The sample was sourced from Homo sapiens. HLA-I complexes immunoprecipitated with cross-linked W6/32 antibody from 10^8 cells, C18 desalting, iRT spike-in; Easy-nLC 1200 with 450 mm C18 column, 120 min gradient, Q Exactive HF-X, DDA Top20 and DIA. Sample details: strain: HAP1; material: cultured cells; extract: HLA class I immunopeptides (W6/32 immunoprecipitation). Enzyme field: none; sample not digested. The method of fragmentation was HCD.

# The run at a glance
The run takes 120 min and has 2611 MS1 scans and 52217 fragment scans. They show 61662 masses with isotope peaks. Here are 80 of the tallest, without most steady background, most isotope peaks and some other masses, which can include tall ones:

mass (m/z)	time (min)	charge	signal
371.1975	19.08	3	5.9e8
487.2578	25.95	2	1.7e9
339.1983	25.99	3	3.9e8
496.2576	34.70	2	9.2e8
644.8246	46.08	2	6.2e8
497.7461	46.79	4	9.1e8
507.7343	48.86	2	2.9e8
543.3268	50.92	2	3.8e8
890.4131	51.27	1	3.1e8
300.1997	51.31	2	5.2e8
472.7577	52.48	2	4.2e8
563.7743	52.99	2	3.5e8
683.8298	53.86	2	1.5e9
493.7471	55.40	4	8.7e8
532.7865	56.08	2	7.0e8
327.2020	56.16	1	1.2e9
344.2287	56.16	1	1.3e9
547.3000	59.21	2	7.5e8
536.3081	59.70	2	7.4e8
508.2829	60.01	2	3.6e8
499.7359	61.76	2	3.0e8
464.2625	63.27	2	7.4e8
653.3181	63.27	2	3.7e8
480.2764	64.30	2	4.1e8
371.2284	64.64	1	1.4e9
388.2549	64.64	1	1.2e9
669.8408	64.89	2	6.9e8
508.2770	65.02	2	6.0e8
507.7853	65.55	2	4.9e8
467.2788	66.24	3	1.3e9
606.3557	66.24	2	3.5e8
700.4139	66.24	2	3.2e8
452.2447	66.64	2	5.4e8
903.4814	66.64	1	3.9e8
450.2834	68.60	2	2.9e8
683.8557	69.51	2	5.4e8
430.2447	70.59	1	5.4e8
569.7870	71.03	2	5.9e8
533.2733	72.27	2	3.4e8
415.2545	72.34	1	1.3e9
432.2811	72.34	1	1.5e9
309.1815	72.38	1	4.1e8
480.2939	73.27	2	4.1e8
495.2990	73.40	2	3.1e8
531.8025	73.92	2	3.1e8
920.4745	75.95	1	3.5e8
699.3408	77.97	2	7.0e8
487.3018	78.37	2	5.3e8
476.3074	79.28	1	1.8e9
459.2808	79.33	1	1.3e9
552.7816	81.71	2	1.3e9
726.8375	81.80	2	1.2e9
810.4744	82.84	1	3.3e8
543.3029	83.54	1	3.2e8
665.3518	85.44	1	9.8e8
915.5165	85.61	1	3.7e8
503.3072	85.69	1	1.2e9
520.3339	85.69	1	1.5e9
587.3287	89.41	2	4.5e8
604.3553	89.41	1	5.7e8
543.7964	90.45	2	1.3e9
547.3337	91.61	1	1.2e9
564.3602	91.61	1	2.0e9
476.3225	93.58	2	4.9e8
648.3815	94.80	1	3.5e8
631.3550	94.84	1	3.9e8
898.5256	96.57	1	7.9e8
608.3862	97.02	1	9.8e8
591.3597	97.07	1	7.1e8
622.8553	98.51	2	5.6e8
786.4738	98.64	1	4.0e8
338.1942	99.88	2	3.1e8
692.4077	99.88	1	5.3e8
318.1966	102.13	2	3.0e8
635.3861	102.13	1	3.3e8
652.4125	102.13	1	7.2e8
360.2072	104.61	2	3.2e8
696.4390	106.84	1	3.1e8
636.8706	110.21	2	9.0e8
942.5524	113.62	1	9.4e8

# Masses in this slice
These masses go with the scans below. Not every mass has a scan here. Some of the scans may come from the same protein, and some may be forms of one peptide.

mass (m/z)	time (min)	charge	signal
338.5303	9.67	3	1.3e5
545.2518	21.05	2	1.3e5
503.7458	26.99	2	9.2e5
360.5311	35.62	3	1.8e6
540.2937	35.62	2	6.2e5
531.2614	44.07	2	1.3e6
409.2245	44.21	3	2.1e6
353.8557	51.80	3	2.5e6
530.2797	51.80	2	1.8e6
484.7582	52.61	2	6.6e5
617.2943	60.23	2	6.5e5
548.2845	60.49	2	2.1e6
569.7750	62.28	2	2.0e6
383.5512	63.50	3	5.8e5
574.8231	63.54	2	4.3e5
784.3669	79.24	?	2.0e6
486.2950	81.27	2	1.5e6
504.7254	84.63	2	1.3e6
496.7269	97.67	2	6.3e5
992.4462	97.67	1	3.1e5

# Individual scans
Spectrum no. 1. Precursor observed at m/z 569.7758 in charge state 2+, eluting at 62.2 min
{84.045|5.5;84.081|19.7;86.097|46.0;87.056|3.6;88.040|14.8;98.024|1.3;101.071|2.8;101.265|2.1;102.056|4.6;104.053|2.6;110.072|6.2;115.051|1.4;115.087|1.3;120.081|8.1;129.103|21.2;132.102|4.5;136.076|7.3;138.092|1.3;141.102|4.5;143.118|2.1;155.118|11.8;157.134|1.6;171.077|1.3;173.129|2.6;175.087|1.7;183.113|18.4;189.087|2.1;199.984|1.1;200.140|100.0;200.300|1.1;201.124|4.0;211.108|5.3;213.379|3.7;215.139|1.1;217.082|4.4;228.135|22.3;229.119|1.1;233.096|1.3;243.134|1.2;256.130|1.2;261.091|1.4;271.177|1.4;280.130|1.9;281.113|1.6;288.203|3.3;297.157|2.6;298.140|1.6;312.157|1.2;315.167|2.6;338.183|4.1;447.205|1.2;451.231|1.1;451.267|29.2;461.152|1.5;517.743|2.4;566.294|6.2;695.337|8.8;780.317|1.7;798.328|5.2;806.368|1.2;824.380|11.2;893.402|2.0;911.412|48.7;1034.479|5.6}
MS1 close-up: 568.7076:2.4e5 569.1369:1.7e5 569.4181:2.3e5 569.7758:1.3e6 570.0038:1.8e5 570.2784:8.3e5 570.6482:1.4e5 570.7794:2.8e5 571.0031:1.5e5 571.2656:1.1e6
Rank 1: NLSEEDYRL 99%
Source protein: E3 ubiquitin-protein ligase RLIM (RLIM, Q9NVW2)
Explained peaks:
84.045 → imm E-H2O
86.097 → imm L/I
87.056 → a1
88.040 → imm D
102.056 → imm E
132.102 → y1
136.076 → imm Y
173.129 → int. LS-CO
183.113 → int. LS-H2O
189.087 → int. SE-CO
200.140 → a2
201.124 → int. LS
211.108 → b2-NH3
217.082 → int. SE
228.135 → b2
271.177 → y2-NH3
288.203 → y2
297.157 → b3-H2O
298.140 → b3-NH3
315.167 → b3
447.205 → y7-H2O++
451.267 → y3
461.152 → int. SEED
566.294 → y4
695.337 → y5
806.368 → y6-H2O
824.380 → y6
893.402 → y7-H2O
911.412 → y7

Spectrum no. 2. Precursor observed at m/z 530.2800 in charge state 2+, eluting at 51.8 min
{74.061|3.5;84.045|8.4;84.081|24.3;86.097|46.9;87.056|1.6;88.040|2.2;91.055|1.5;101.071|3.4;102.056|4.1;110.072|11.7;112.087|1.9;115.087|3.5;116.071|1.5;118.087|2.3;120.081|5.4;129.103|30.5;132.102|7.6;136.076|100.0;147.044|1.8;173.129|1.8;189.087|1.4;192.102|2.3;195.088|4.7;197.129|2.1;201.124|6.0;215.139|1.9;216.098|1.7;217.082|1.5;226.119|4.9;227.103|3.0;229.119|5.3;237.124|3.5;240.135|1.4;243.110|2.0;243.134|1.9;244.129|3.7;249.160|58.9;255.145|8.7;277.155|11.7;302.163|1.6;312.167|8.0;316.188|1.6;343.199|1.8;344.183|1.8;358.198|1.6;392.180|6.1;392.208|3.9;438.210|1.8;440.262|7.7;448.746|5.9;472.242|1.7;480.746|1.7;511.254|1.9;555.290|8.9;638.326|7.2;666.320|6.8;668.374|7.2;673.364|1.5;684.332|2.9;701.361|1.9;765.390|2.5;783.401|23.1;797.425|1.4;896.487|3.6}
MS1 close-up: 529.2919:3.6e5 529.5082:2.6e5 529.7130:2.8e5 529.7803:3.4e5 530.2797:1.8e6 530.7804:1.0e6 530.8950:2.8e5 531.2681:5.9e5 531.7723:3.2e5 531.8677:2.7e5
Rank 1: YLDIDKGHV 99%
Source protein: ATP-dependent RNA helicase DDX1 (DDX1, Q92499)
Explained peaks:
84.081 → imm K-NH3
86.097 → imm L/I
88.040 → imm D
110.072 → imm H
118.087 → y1
136.076 → imm Y
195.088 → int. GH
201.124 → int. LD-CO
229.119 → int. LD
244.129 → int. DK
249.160 → a2
255.145 → y2
277.155 → b2
312.167 → y3
392.180 → b3
392.208 → y7++
438.210 → int. DKGH
440.262 → y4
448.746 → y8++
472.242 → int. DIDK
555.290 → y5
668.374 → y6
765.390 → y7-H2O
783.401 → y7
896.487 → y8

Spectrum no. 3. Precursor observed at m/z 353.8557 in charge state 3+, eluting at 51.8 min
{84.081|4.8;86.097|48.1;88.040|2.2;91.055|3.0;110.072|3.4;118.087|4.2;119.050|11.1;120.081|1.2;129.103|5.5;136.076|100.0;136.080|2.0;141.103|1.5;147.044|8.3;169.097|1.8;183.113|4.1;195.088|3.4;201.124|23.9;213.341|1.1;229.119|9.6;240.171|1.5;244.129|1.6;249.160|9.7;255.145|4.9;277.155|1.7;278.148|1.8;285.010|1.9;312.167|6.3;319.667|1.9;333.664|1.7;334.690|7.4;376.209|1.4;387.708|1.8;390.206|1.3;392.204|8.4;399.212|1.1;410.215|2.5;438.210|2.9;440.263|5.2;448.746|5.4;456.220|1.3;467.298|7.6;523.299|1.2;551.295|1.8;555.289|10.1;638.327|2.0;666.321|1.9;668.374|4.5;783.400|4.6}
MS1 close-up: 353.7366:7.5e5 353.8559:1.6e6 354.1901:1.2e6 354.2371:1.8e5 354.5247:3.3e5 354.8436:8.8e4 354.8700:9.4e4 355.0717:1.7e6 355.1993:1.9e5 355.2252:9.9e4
The same neutral mass as scan 2, in a different charge state and at about the same time. Shared peaks include scan 2's y2, y3, y4, y5, y6, y7, y7++ and y8++.
Rank 1: YLDIDKGHV 99%
Source protein: ATP-dependent RNA helicase DDX1 (DDX1, Q92499)
Explained peaks:
84.081 → imm K-NH3
86.097 → imm L/I
88.040 → imm D
110.072 → imm H
118.087 → y1
136.076 → imm Y
195.088 → int. GH
201.124 → int. LD-CO
229.119 → int. LD
244.129 → int. DK
249.160 → a2
255.145 → y2
277.155 → b2
278.148 → y5++
312.167 → y3
334.690 → y6++
392.204 → y7++
438.210 → int. DKGH
440.263 → y4
448.746 → y8++
555.289 → y5
668.374 → y6
783.400 → y7

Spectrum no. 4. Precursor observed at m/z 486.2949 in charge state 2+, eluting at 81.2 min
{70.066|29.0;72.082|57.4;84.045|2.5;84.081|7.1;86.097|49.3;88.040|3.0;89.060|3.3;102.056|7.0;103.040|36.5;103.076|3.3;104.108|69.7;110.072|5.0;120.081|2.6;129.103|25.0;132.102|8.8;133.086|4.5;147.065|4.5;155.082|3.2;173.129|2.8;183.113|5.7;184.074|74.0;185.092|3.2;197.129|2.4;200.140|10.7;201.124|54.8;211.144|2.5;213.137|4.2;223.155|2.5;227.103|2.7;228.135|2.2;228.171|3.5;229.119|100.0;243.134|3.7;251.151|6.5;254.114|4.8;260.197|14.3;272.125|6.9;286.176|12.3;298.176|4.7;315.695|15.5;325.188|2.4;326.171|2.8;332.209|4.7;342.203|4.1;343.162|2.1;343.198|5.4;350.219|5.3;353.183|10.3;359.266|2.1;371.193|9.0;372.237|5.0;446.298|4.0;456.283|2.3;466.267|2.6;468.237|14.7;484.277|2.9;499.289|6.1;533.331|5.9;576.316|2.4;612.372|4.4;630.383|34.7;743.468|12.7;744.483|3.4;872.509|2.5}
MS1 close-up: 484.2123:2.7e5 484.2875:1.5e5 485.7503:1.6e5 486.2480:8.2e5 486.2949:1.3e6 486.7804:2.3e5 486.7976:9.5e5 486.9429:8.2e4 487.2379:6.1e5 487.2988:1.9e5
Rank 1: VELPSSVKL 99%
Source protein: Sacsin (SACS, Q9NZJ4)
Explained peaks:
70.066 → imm P
72.082 → imm V
84.045 → imm E-H2O
84.081 → imm K-NH3
86.097 → imm L/I
102.056 → imm E
132.102 → y1
185.092 → int. PS
201.124 → a2
211.144 → int. LP
228.171 → int. VK
229.119 → b2
243.134 → int. EL
254.114 → int. PSS-H2O
260.197 → y2
272.125 → int. PSS
298.176 → int. LPS
315.695 → y6++
342.203 → b3
359.266 → y3
371.193 → int. PSSV
372.237 → y7++
446.298 → y4
499.289 → int. PSSVK
533.331 → y5
612.372 → y6-H2O
630.383 → y6
743.468 → y7
872.509 → y8

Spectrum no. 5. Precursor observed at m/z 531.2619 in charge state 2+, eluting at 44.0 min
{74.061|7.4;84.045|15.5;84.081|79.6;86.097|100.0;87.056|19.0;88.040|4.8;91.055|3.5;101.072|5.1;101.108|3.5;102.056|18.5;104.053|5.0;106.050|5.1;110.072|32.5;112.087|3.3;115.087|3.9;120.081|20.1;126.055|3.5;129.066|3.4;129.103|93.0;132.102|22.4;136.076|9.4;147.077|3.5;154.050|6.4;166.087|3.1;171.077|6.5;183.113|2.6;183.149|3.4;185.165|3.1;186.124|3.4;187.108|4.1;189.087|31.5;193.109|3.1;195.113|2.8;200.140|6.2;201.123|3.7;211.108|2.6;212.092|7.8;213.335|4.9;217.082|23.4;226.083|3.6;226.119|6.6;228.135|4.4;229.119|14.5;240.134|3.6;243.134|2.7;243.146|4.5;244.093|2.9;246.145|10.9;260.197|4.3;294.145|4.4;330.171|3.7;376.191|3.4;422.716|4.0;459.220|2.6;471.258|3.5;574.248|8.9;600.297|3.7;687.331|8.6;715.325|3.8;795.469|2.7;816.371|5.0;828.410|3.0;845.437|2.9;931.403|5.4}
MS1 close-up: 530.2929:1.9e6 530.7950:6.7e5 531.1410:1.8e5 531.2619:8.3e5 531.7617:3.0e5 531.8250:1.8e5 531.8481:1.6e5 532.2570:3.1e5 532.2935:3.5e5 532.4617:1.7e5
Rank 1: SENKDIENL 99%
Source protein: Kinectin (KTN1, Q86UP2)
Explained peaks:
84.045 → imm E-H2O
84.081 → imm K-NH3
86.097 → imm L/I
87.056 → imm N
88.040 → imm D
101.108 → imm K
102.056 → imm E
132.102 → y1
189.087 → a2
217.082 → b2
228.135 → y2-H2O
229.119 → y2-NH3
246.145 → y2
459.220 → b4
471.258 → int. NKDI
574.248 → b5
687.331 → b6
816.371 → b7
828.410 → y7-NH3
845.437 → y7

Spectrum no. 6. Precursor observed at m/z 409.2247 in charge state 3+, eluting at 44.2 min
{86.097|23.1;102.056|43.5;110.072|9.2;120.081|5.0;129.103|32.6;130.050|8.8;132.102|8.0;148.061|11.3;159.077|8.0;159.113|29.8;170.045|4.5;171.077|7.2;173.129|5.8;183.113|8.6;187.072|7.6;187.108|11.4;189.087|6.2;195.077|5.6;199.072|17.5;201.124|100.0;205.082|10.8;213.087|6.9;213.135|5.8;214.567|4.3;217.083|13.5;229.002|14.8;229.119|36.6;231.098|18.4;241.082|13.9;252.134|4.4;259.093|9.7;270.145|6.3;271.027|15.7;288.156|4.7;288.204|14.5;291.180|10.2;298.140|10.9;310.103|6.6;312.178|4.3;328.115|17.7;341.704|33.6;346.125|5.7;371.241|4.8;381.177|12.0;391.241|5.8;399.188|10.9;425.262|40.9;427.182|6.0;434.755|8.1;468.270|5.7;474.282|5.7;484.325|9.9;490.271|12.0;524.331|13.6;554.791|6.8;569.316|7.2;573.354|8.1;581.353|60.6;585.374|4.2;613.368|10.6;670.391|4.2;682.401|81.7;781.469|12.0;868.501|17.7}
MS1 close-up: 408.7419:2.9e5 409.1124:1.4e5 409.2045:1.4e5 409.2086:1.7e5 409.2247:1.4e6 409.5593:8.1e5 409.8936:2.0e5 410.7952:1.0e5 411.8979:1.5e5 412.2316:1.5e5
Rank 1: VEESVTGVHRL 99%
Source protein: S-adenosylhomocysteine hydrolase-like protein 1 (AHCYL1, O43865) (or a close relative)
Explained peaks:
86.097 → imm L/I
102.056 → imm E
110.072 → imm H
132.102 → y1
159.077 → int. TG
159.113 → int. SV-CO
187.108 → int. SV
189.087 → int. ES-CO
199.072 → int. ES-H2O
201.124 → a2
213.135 → y3++
217.083 → int. ES
229.119 → b2
231.098 → int. EE-CO
241.082 → int. EE-H2O
259.093 → int. EE
270.145 → int. SVT-H2O
288.156 → int. SVT
288.204 → y2
291.180 → y5++
328.115 → int. EES-H2O
341.704 → y6++
346.125 → int. EES
391.241 → y7++
425.262 → y3
427.182 → b4-H2O
434.755 → y8++
490.271 → y9-H2O++
524.331 → y4
554.791 → y10-H2O++
581.353 → y5
682.401 → y6
781.469 → y7
868.501 → y8

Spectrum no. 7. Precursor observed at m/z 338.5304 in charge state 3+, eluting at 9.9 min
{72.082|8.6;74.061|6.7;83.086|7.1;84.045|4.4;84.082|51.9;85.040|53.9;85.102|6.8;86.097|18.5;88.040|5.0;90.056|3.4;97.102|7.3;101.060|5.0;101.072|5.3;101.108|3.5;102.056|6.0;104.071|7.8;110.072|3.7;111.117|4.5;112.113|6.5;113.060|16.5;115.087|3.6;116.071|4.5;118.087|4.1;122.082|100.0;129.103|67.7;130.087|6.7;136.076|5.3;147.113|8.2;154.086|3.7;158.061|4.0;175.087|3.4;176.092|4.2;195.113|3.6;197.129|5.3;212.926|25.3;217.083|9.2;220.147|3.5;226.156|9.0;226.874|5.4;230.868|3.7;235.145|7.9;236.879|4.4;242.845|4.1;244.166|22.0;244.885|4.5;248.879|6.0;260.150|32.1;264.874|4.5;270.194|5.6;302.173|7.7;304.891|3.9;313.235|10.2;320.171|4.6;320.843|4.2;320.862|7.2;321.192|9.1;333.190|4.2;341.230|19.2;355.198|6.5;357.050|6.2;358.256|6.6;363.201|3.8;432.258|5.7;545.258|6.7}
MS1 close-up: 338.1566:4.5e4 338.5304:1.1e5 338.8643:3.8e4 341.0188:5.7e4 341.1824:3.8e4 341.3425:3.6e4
Rank 1: no peptide assigned

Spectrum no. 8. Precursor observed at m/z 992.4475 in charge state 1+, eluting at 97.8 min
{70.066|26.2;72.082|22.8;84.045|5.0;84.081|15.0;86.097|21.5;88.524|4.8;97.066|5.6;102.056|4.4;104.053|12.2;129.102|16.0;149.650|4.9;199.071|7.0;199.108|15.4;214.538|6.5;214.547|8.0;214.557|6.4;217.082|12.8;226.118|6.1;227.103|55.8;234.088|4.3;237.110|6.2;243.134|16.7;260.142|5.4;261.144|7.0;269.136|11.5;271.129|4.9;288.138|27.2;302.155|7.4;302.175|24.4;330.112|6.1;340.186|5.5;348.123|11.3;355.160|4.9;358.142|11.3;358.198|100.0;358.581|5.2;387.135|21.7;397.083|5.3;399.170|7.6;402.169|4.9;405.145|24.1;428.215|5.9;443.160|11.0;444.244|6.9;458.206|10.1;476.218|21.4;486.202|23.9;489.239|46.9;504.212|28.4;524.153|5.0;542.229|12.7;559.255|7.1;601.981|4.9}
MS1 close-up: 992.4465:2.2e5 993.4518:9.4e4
Rank 1: SEMGVMPEI 99%
Source protein: ATP-dependent RNA helicase DDX1 (DDX1, Q92499)
Explained peaks:
70.066 → imm P
72.082 → imm V
84.045 → imm E-H2O
86.097 → imm L/I
102.056 → imm E
104.053 → imm M
199.108 → int. PE-CO
217.082 → b2
227.103 → int. PE
243.134 → y2-H2O
261.144 → y2
288.138 → int. MGV
340.186 → y3-H2O
348.123 → b3
358.142 → int. MPE
358.198 → y3
387.135 → b4-H2O
405.145 → b4
476.218 → a5
486.202 → b5-H2O
489.239 → y4
504.212 → b5

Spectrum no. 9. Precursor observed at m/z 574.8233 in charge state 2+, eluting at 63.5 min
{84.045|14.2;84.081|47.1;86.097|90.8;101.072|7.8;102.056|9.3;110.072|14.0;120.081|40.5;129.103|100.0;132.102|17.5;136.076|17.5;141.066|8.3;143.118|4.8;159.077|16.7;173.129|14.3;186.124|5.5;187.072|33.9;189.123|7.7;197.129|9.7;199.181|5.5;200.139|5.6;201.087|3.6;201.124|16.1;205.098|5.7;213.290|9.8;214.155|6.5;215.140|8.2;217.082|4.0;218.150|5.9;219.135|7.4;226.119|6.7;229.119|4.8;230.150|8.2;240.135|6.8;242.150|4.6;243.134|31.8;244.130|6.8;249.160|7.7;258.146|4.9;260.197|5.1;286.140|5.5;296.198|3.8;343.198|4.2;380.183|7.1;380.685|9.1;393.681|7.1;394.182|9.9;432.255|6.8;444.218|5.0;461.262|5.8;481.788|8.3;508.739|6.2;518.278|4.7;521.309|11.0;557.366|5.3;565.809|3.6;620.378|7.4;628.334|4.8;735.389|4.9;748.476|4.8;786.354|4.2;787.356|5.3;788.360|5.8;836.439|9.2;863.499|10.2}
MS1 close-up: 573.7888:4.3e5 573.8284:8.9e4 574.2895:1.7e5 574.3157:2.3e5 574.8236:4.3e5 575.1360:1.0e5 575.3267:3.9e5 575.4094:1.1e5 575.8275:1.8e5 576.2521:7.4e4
Rank 1: GEVDKVGKFGL 99%
Source protein: Sacsin (SACS, Q9NZJ4)
Explained peaks:
84.045 → imm E-H2O
84.081 → imm K-NH3
86.097 → imm L/I
102.056 → imm E
120.081 → imm F
132.102 → y1
159.077 → a2
187.072 → b2
189.123 → y2
258.146 → a3
286.140 → b3
343.198 → int. VDK
432.255 → y8++
481.788 → y9++
521.309 → y5
620.378 → y6
628.334 → b6
748.476 → y7
863.499 → y8

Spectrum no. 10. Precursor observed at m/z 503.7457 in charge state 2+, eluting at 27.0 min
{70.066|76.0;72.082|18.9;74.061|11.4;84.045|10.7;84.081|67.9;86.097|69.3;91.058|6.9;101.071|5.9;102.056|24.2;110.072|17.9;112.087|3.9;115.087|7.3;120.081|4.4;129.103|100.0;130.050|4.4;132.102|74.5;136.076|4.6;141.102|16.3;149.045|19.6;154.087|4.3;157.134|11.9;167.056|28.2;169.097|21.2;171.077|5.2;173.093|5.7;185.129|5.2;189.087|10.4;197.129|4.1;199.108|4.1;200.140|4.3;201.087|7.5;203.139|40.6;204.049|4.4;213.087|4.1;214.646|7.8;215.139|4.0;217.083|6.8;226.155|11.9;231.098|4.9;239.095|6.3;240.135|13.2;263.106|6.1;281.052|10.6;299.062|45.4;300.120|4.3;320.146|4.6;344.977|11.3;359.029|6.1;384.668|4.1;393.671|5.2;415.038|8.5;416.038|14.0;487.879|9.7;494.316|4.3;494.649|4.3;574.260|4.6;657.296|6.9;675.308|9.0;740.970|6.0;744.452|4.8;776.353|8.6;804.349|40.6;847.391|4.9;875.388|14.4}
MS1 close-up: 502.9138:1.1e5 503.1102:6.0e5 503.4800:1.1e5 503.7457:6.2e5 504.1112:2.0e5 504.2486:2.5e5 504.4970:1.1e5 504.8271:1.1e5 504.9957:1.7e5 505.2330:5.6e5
Rank 1: SERNSTEAL 99%
Source protein: E3 ubiquitin-protein ligase RLIM (RLIM, Q9NVW2)
Explained peaks:
74.061 → imm T
84.045 → imm E-H2O
86.097 → imm L/I
102.056 → imm E
112.087 → imm R-NH3
132.102 → y1
185.129 → y2-H2O
189.087 → a2
203.139 → y2
217.083 → b2
393.671 → b7-H2O++
574.260 → b5
657.296 → b6-H2O
675.308 → b6
776.353 → a7
804.349 → b7
847.391 → a8
875.388 → b8

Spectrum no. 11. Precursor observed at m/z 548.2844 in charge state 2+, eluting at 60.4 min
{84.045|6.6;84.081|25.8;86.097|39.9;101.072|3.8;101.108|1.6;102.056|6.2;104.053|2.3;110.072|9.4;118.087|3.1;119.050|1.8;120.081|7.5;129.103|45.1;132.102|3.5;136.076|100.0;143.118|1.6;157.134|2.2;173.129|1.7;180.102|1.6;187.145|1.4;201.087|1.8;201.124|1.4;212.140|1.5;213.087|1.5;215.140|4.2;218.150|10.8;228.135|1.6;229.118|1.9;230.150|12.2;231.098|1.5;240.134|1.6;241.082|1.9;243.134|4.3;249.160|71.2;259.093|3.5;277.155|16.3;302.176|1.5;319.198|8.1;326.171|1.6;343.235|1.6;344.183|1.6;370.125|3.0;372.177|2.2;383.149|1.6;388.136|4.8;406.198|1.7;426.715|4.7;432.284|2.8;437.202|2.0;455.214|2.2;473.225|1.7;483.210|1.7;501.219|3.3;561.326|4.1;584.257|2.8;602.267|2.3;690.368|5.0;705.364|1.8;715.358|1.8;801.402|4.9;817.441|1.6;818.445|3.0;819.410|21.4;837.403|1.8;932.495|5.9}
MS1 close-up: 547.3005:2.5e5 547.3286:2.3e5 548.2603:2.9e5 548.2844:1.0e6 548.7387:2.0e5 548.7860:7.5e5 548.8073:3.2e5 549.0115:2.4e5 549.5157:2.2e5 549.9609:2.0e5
Rank 1: YLEEELTKA 99%
Source protein: Inositol-trisphosphate 3-kinase A (ITPKA, P23677) (or a close relative)
Explained peaks:
84.045 → imm E-H2O
84.081 → imm K-NH3
86.097 → imm L/I
101.108 → imm K
102.056 → imm E
136.076 → imm Y
187.145 → int. LT-CO
201.124 → y2-NH3
212.140 → int. TK-H2O
215.140 → int. LT
218.150 → y2
230.150 → int. TK
231.098 → int. EE-CO
241.082 → int. EE-H2O
243.134 → int. LE
249.160 → a2
259.093 → int. EE
277.155 → b2
319.198 → y3
326.171 → int. ELT-H2O
343.235 → int. LTK
344.183 → int. ELT
370.125 → int. EEE-H2O
372.177 → int. LEE
388.136 → int. EEE
406.198 → b3
432.284 → y4
473.225 → int. EELT
501.219 → int. LEEE
561.326 → y5
690.368 → y6
801.402 → y7-H2O
819.410 → y7
932.495 → y8

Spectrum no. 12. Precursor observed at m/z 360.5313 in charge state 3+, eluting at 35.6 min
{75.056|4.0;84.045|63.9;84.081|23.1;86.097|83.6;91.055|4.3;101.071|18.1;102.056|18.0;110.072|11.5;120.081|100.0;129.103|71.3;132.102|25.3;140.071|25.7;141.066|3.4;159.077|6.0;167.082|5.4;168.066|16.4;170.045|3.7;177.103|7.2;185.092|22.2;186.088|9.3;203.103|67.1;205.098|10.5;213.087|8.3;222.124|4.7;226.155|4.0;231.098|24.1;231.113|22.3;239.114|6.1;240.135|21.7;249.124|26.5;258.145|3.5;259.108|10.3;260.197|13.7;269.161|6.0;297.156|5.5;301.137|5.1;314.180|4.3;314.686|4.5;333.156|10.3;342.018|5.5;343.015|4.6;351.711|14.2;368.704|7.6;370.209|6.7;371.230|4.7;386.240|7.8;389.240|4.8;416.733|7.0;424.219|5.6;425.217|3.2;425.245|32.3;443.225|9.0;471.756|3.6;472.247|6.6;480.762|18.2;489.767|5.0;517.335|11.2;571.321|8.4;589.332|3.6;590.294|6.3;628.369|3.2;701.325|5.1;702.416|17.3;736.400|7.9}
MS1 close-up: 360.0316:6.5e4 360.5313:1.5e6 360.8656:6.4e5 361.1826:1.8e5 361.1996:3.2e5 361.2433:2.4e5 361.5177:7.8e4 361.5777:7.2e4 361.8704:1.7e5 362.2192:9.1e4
Rank 1: TEFGQKEKL 99%
Source protein: Sacsin (SACS, Q9NZJ4)
Explained peaks:
84.045 → imm E-H2O
84.081 → imm K-NH3
86.097 → imm L/I
101.071 → imm Q
102.056 → imm E
120.081 → imm F
132.102 → y1
177.103 → int. FG-CO
186.088 → int. GQ
203.103 → a2
205.098 → int. FG
213.087 → b2-H2O
231.098 → b2
240.135 → int. KE-H2O
258.145 → int. KE
260.197 → y2
314.686 → y5-NH3++
333.156 → int. FGQ
351.711 → y6++
371.230 → y3-H2O
386.240 → int. KEK
389.240 → y3
416.733 → y7-NH3++
425.245 → y7++
443.225 → int. GQKE
480.762 → y8-H2O++
489.767 → y8++
517.335 → y4
628.369 → y5-NH3
702.416 → y6

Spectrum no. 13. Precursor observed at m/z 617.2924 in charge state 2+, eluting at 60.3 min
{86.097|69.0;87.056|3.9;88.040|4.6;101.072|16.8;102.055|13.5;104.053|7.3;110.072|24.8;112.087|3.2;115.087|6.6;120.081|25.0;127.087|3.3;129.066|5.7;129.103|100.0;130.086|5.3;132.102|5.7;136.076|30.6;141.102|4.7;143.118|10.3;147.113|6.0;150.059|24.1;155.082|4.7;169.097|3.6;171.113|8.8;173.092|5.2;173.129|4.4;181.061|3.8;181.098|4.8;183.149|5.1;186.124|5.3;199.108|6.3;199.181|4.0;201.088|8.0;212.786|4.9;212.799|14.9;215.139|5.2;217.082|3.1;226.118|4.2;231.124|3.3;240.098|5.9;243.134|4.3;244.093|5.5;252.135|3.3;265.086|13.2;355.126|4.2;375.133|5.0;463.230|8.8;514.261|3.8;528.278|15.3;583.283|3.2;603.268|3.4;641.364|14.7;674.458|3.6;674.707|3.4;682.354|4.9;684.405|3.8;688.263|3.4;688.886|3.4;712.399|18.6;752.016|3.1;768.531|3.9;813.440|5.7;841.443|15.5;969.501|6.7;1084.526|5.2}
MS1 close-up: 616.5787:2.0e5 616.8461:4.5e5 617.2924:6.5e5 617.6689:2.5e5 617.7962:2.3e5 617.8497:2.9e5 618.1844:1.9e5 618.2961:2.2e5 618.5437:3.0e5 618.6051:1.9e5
Rank 1: REIEIAEQDM 90%
Source protein: S-adenosylhomocysteine hydrolase-like protein 1 (AHCYL1, O43865)
Explained peaks:
86.097 → imm L/I
88.040 → imm D
101.072 → imm Q
102.055 → imm E
104.053 → imm M
112.087 → imm R-NH3
150.059 → y1
265.086 → y2
375.133 → y3-H2O
528.278 → b4
641.364 → b5
684.405 → a6
712.399 → b6
841.443 → b7
969.501 → b8
1084.526 → b9

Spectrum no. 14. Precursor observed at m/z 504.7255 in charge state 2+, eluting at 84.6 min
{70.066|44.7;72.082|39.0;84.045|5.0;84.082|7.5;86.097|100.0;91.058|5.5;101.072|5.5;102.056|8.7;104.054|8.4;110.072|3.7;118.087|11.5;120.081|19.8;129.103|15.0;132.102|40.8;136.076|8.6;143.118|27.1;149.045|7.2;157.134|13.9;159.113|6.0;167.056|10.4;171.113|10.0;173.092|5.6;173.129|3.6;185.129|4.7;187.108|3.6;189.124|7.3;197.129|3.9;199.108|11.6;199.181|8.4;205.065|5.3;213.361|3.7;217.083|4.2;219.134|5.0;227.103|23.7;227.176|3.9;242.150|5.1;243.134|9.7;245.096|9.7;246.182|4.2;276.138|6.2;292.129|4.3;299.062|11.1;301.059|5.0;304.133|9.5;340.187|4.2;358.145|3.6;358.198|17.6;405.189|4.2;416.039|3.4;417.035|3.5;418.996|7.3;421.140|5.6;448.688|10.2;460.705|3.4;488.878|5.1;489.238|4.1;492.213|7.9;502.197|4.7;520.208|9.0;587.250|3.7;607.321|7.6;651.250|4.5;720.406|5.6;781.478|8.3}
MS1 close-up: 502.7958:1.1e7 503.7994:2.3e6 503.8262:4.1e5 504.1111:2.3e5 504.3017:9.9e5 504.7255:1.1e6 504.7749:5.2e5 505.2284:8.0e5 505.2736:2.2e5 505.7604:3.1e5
Against scan 8, the neutral mass is about 16.00 Da heavier. Shared peaks include that scan's b2, y3 and y4. Shifted by that mass: scan 8's b4 to 421.140, b5 to 520.208.
Rank 1: SEM(+15.99)GVMPEI 99%
Source protein: ATP-dependent RNA helicase DDX1 (DDX1, Q92499)
Explained peaks:
70.066 → imm P
72.082 → imm V
84.045 → imm E-H2O
86.097 → imm L/I
102.056 → imm E
104.054 → imm M
132.102 → y1
199.108 → int. PE-CO
205.065 → int. M(+15.99)G
217.083 → b2
227.103 → int. PE
243.134 → y2-H2O
304.133 → int. M(+15.99)GV
340.187 → y3-H2O
358.145 → int. MPE
358.198 → y3
421.140 → b4
489.238 → y4
492.213 → a5
502.197 → b5-H2O
520.208 → b5
587.250 → b6-CH4SO
651.250 → b6

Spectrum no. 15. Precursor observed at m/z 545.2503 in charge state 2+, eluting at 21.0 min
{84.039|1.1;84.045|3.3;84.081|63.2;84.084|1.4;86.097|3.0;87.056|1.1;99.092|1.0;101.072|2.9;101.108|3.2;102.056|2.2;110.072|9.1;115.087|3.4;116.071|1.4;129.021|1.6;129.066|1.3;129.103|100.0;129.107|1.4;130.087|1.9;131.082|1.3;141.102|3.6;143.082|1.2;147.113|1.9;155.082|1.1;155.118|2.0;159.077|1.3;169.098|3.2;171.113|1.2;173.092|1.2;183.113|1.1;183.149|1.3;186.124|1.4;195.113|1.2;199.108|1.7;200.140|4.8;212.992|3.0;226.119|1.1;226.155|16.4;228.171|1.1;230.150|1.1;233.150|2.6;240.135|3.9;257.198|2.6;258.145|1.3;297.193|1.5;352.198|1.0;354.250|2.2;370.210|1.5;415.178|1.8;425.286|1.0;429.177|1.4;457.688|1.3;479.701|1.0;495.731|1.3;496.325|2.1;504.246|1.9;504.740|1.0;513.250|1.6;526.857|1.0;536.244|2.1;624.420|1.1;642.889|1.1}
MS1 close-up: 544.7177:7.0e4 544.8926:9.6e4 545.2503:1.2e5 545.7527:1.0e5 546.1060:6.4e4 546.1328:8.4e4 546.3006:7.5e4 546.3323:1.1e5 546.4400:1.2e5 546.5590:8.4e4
Rank 1: KEADEM(+15.99)HTL 90%
Source protein: Kinectin (KTN1, Q86UP2)
Explained peaks:
84.045 → imm E-H2O
84.081 → imm K-NH3
86.097 → imm L/I
101.108 → a1
102.056 → imm E
110.072 → imm H
230.150 → a2
233.150 → y2
240.135 → b2-H2O
258.145 → b2
352.198 → y3-H2O
370.210 → y3
429.177 → b7++
479.701 → b8++
513.250 → precursor-CH4SO++
536.244 → precursor-H2O++

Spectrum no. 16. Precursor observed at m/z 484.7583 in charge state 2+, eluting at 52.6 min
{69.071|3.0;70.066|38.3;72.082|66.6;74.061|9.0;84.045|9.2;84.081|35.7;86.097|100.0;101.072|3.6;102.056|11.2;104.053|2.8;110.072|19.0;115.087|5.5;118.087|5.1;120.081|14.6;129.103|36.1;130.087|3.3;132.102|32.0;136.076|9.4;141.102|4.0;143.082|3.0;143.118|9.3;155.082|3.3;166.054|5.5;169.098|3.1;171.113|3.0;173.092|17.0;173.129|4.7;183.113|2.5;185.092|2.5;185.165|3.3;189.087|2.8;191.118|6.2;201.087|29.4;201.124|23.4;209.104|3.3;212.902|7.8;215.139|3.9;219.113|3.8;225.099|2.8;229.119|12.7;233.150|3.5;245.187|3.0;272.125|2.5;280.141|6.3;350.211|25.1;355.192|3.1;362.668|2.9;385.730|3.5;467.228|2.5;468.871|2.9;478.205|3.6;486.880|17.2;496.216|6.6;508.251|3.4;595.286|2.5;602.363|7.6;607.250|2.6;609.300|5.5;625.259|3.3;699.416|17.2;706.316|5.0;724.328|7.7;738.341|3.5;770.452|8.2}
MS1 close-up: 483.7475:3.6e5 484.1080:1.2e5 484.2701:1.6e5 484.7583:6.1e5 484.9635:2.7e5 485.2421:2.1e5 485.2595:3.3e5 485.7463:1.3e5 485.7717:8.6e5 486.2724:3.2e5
Rank 1: VEAAHSEIL 65%; else PGAGQPSELL 15%
Another sequence also explains some of the peaks.
Source protein: Syntaxin-5 (STX5, Q13190), if the peptide is right
Explained peaks for the leading candidate:
72.082 → imm V
84.045 → imm E-H2O
86.097 → imm L/I
102.056 → imm E
110.072 → imm H
132.102 → y1
201.124 → a2
229.119 → b2
245.187 → y2
272.125 → int. EAA
280.141 → int. AAH
362.668 → b7++
467.228 → int. HSEI
508.251 → b5
595.286 → b6
706.316 → b7-H2O
724.328 → b7

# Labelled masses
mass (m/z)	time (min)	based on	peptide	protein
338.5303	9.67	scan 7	unknown	-
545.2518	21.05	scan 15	KEADEM(+15.99)HTL	KTN1
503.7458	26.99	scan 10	SERNSTEAL	RLIM
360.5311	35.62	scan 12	TEFGQKEKL	SACS
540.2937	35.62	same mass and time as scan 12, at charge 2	TEFGQKEKL	SACS
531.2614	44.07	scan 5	SENKDIENL	KTN1
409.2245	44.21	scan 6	VEESVTGVHRL	AHCYL1 (or a close relative)
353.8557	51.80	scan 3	YLDIDKGHV	DDX1
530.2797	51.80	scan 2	YLDIDKGHV	DDX1
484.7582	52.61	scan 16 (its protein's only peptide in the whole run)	VEAAHSEIL (uncertain)	STX5, if the peptide is right (rests on one peptide)
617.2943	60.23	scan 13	REIEIAEQDM	AHCYL1
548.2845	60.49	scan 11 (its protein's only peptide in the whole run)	YLEEELTKA	ITPKA (or a close relative) (rests on one peptide)
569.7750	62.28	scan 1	NLSEEDYRL	RLIM
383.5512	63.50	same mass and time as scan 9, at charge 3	GEVDKVGKFGL	SACS
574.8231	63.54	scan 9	GEVDKVGKFGL	SACS
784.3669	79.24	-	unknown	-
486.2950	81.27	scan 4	VELPSSVKL	SACS
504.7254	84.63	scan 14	SEM(+15.99)GVMPEI	DDX1
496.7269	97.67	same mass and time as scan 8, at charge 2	SEMGVMPEI	DDX1
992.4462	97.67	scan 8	SEMGVMPEI	DDX1

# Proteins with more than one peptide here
- Scans 1 and 10: 2 peptides of E3 ubiquitin-protein ligase RLIM (RLIM, Q9NVW2). These scans cover residues 38-46 and 191-199 of its 624 residues.
- Scans 2, 3, 8 and 14: 2 peptides of ATP-dependent RNA helicase DDX1 (DDX1, Q92499). These scans cover residues 5-13 and 195-203 of its 740 residues.
- Scans 4, 9 and 12: 3 peptides of Sacsin (SACS, Q9NZJ4). These scans cover residues 1548-1558, 2027-2035 and 2520-2528 of its 4579 residues.
- Scans 5 and 15: 2 peptides of Kinectin (KTN1, Q86UP2). These scans cover residues 1123-1131 and 1194-1202 of its 1357 residues.
- Scans 6 and 13: 2 peptides of S-adenosylhomocysteine hydrolase-like protein 1 (AHCYL1, O43865). These scans cover residues 118-127 and 252-262 of its 530 residues. 1 of the peptides could also come from a close relative.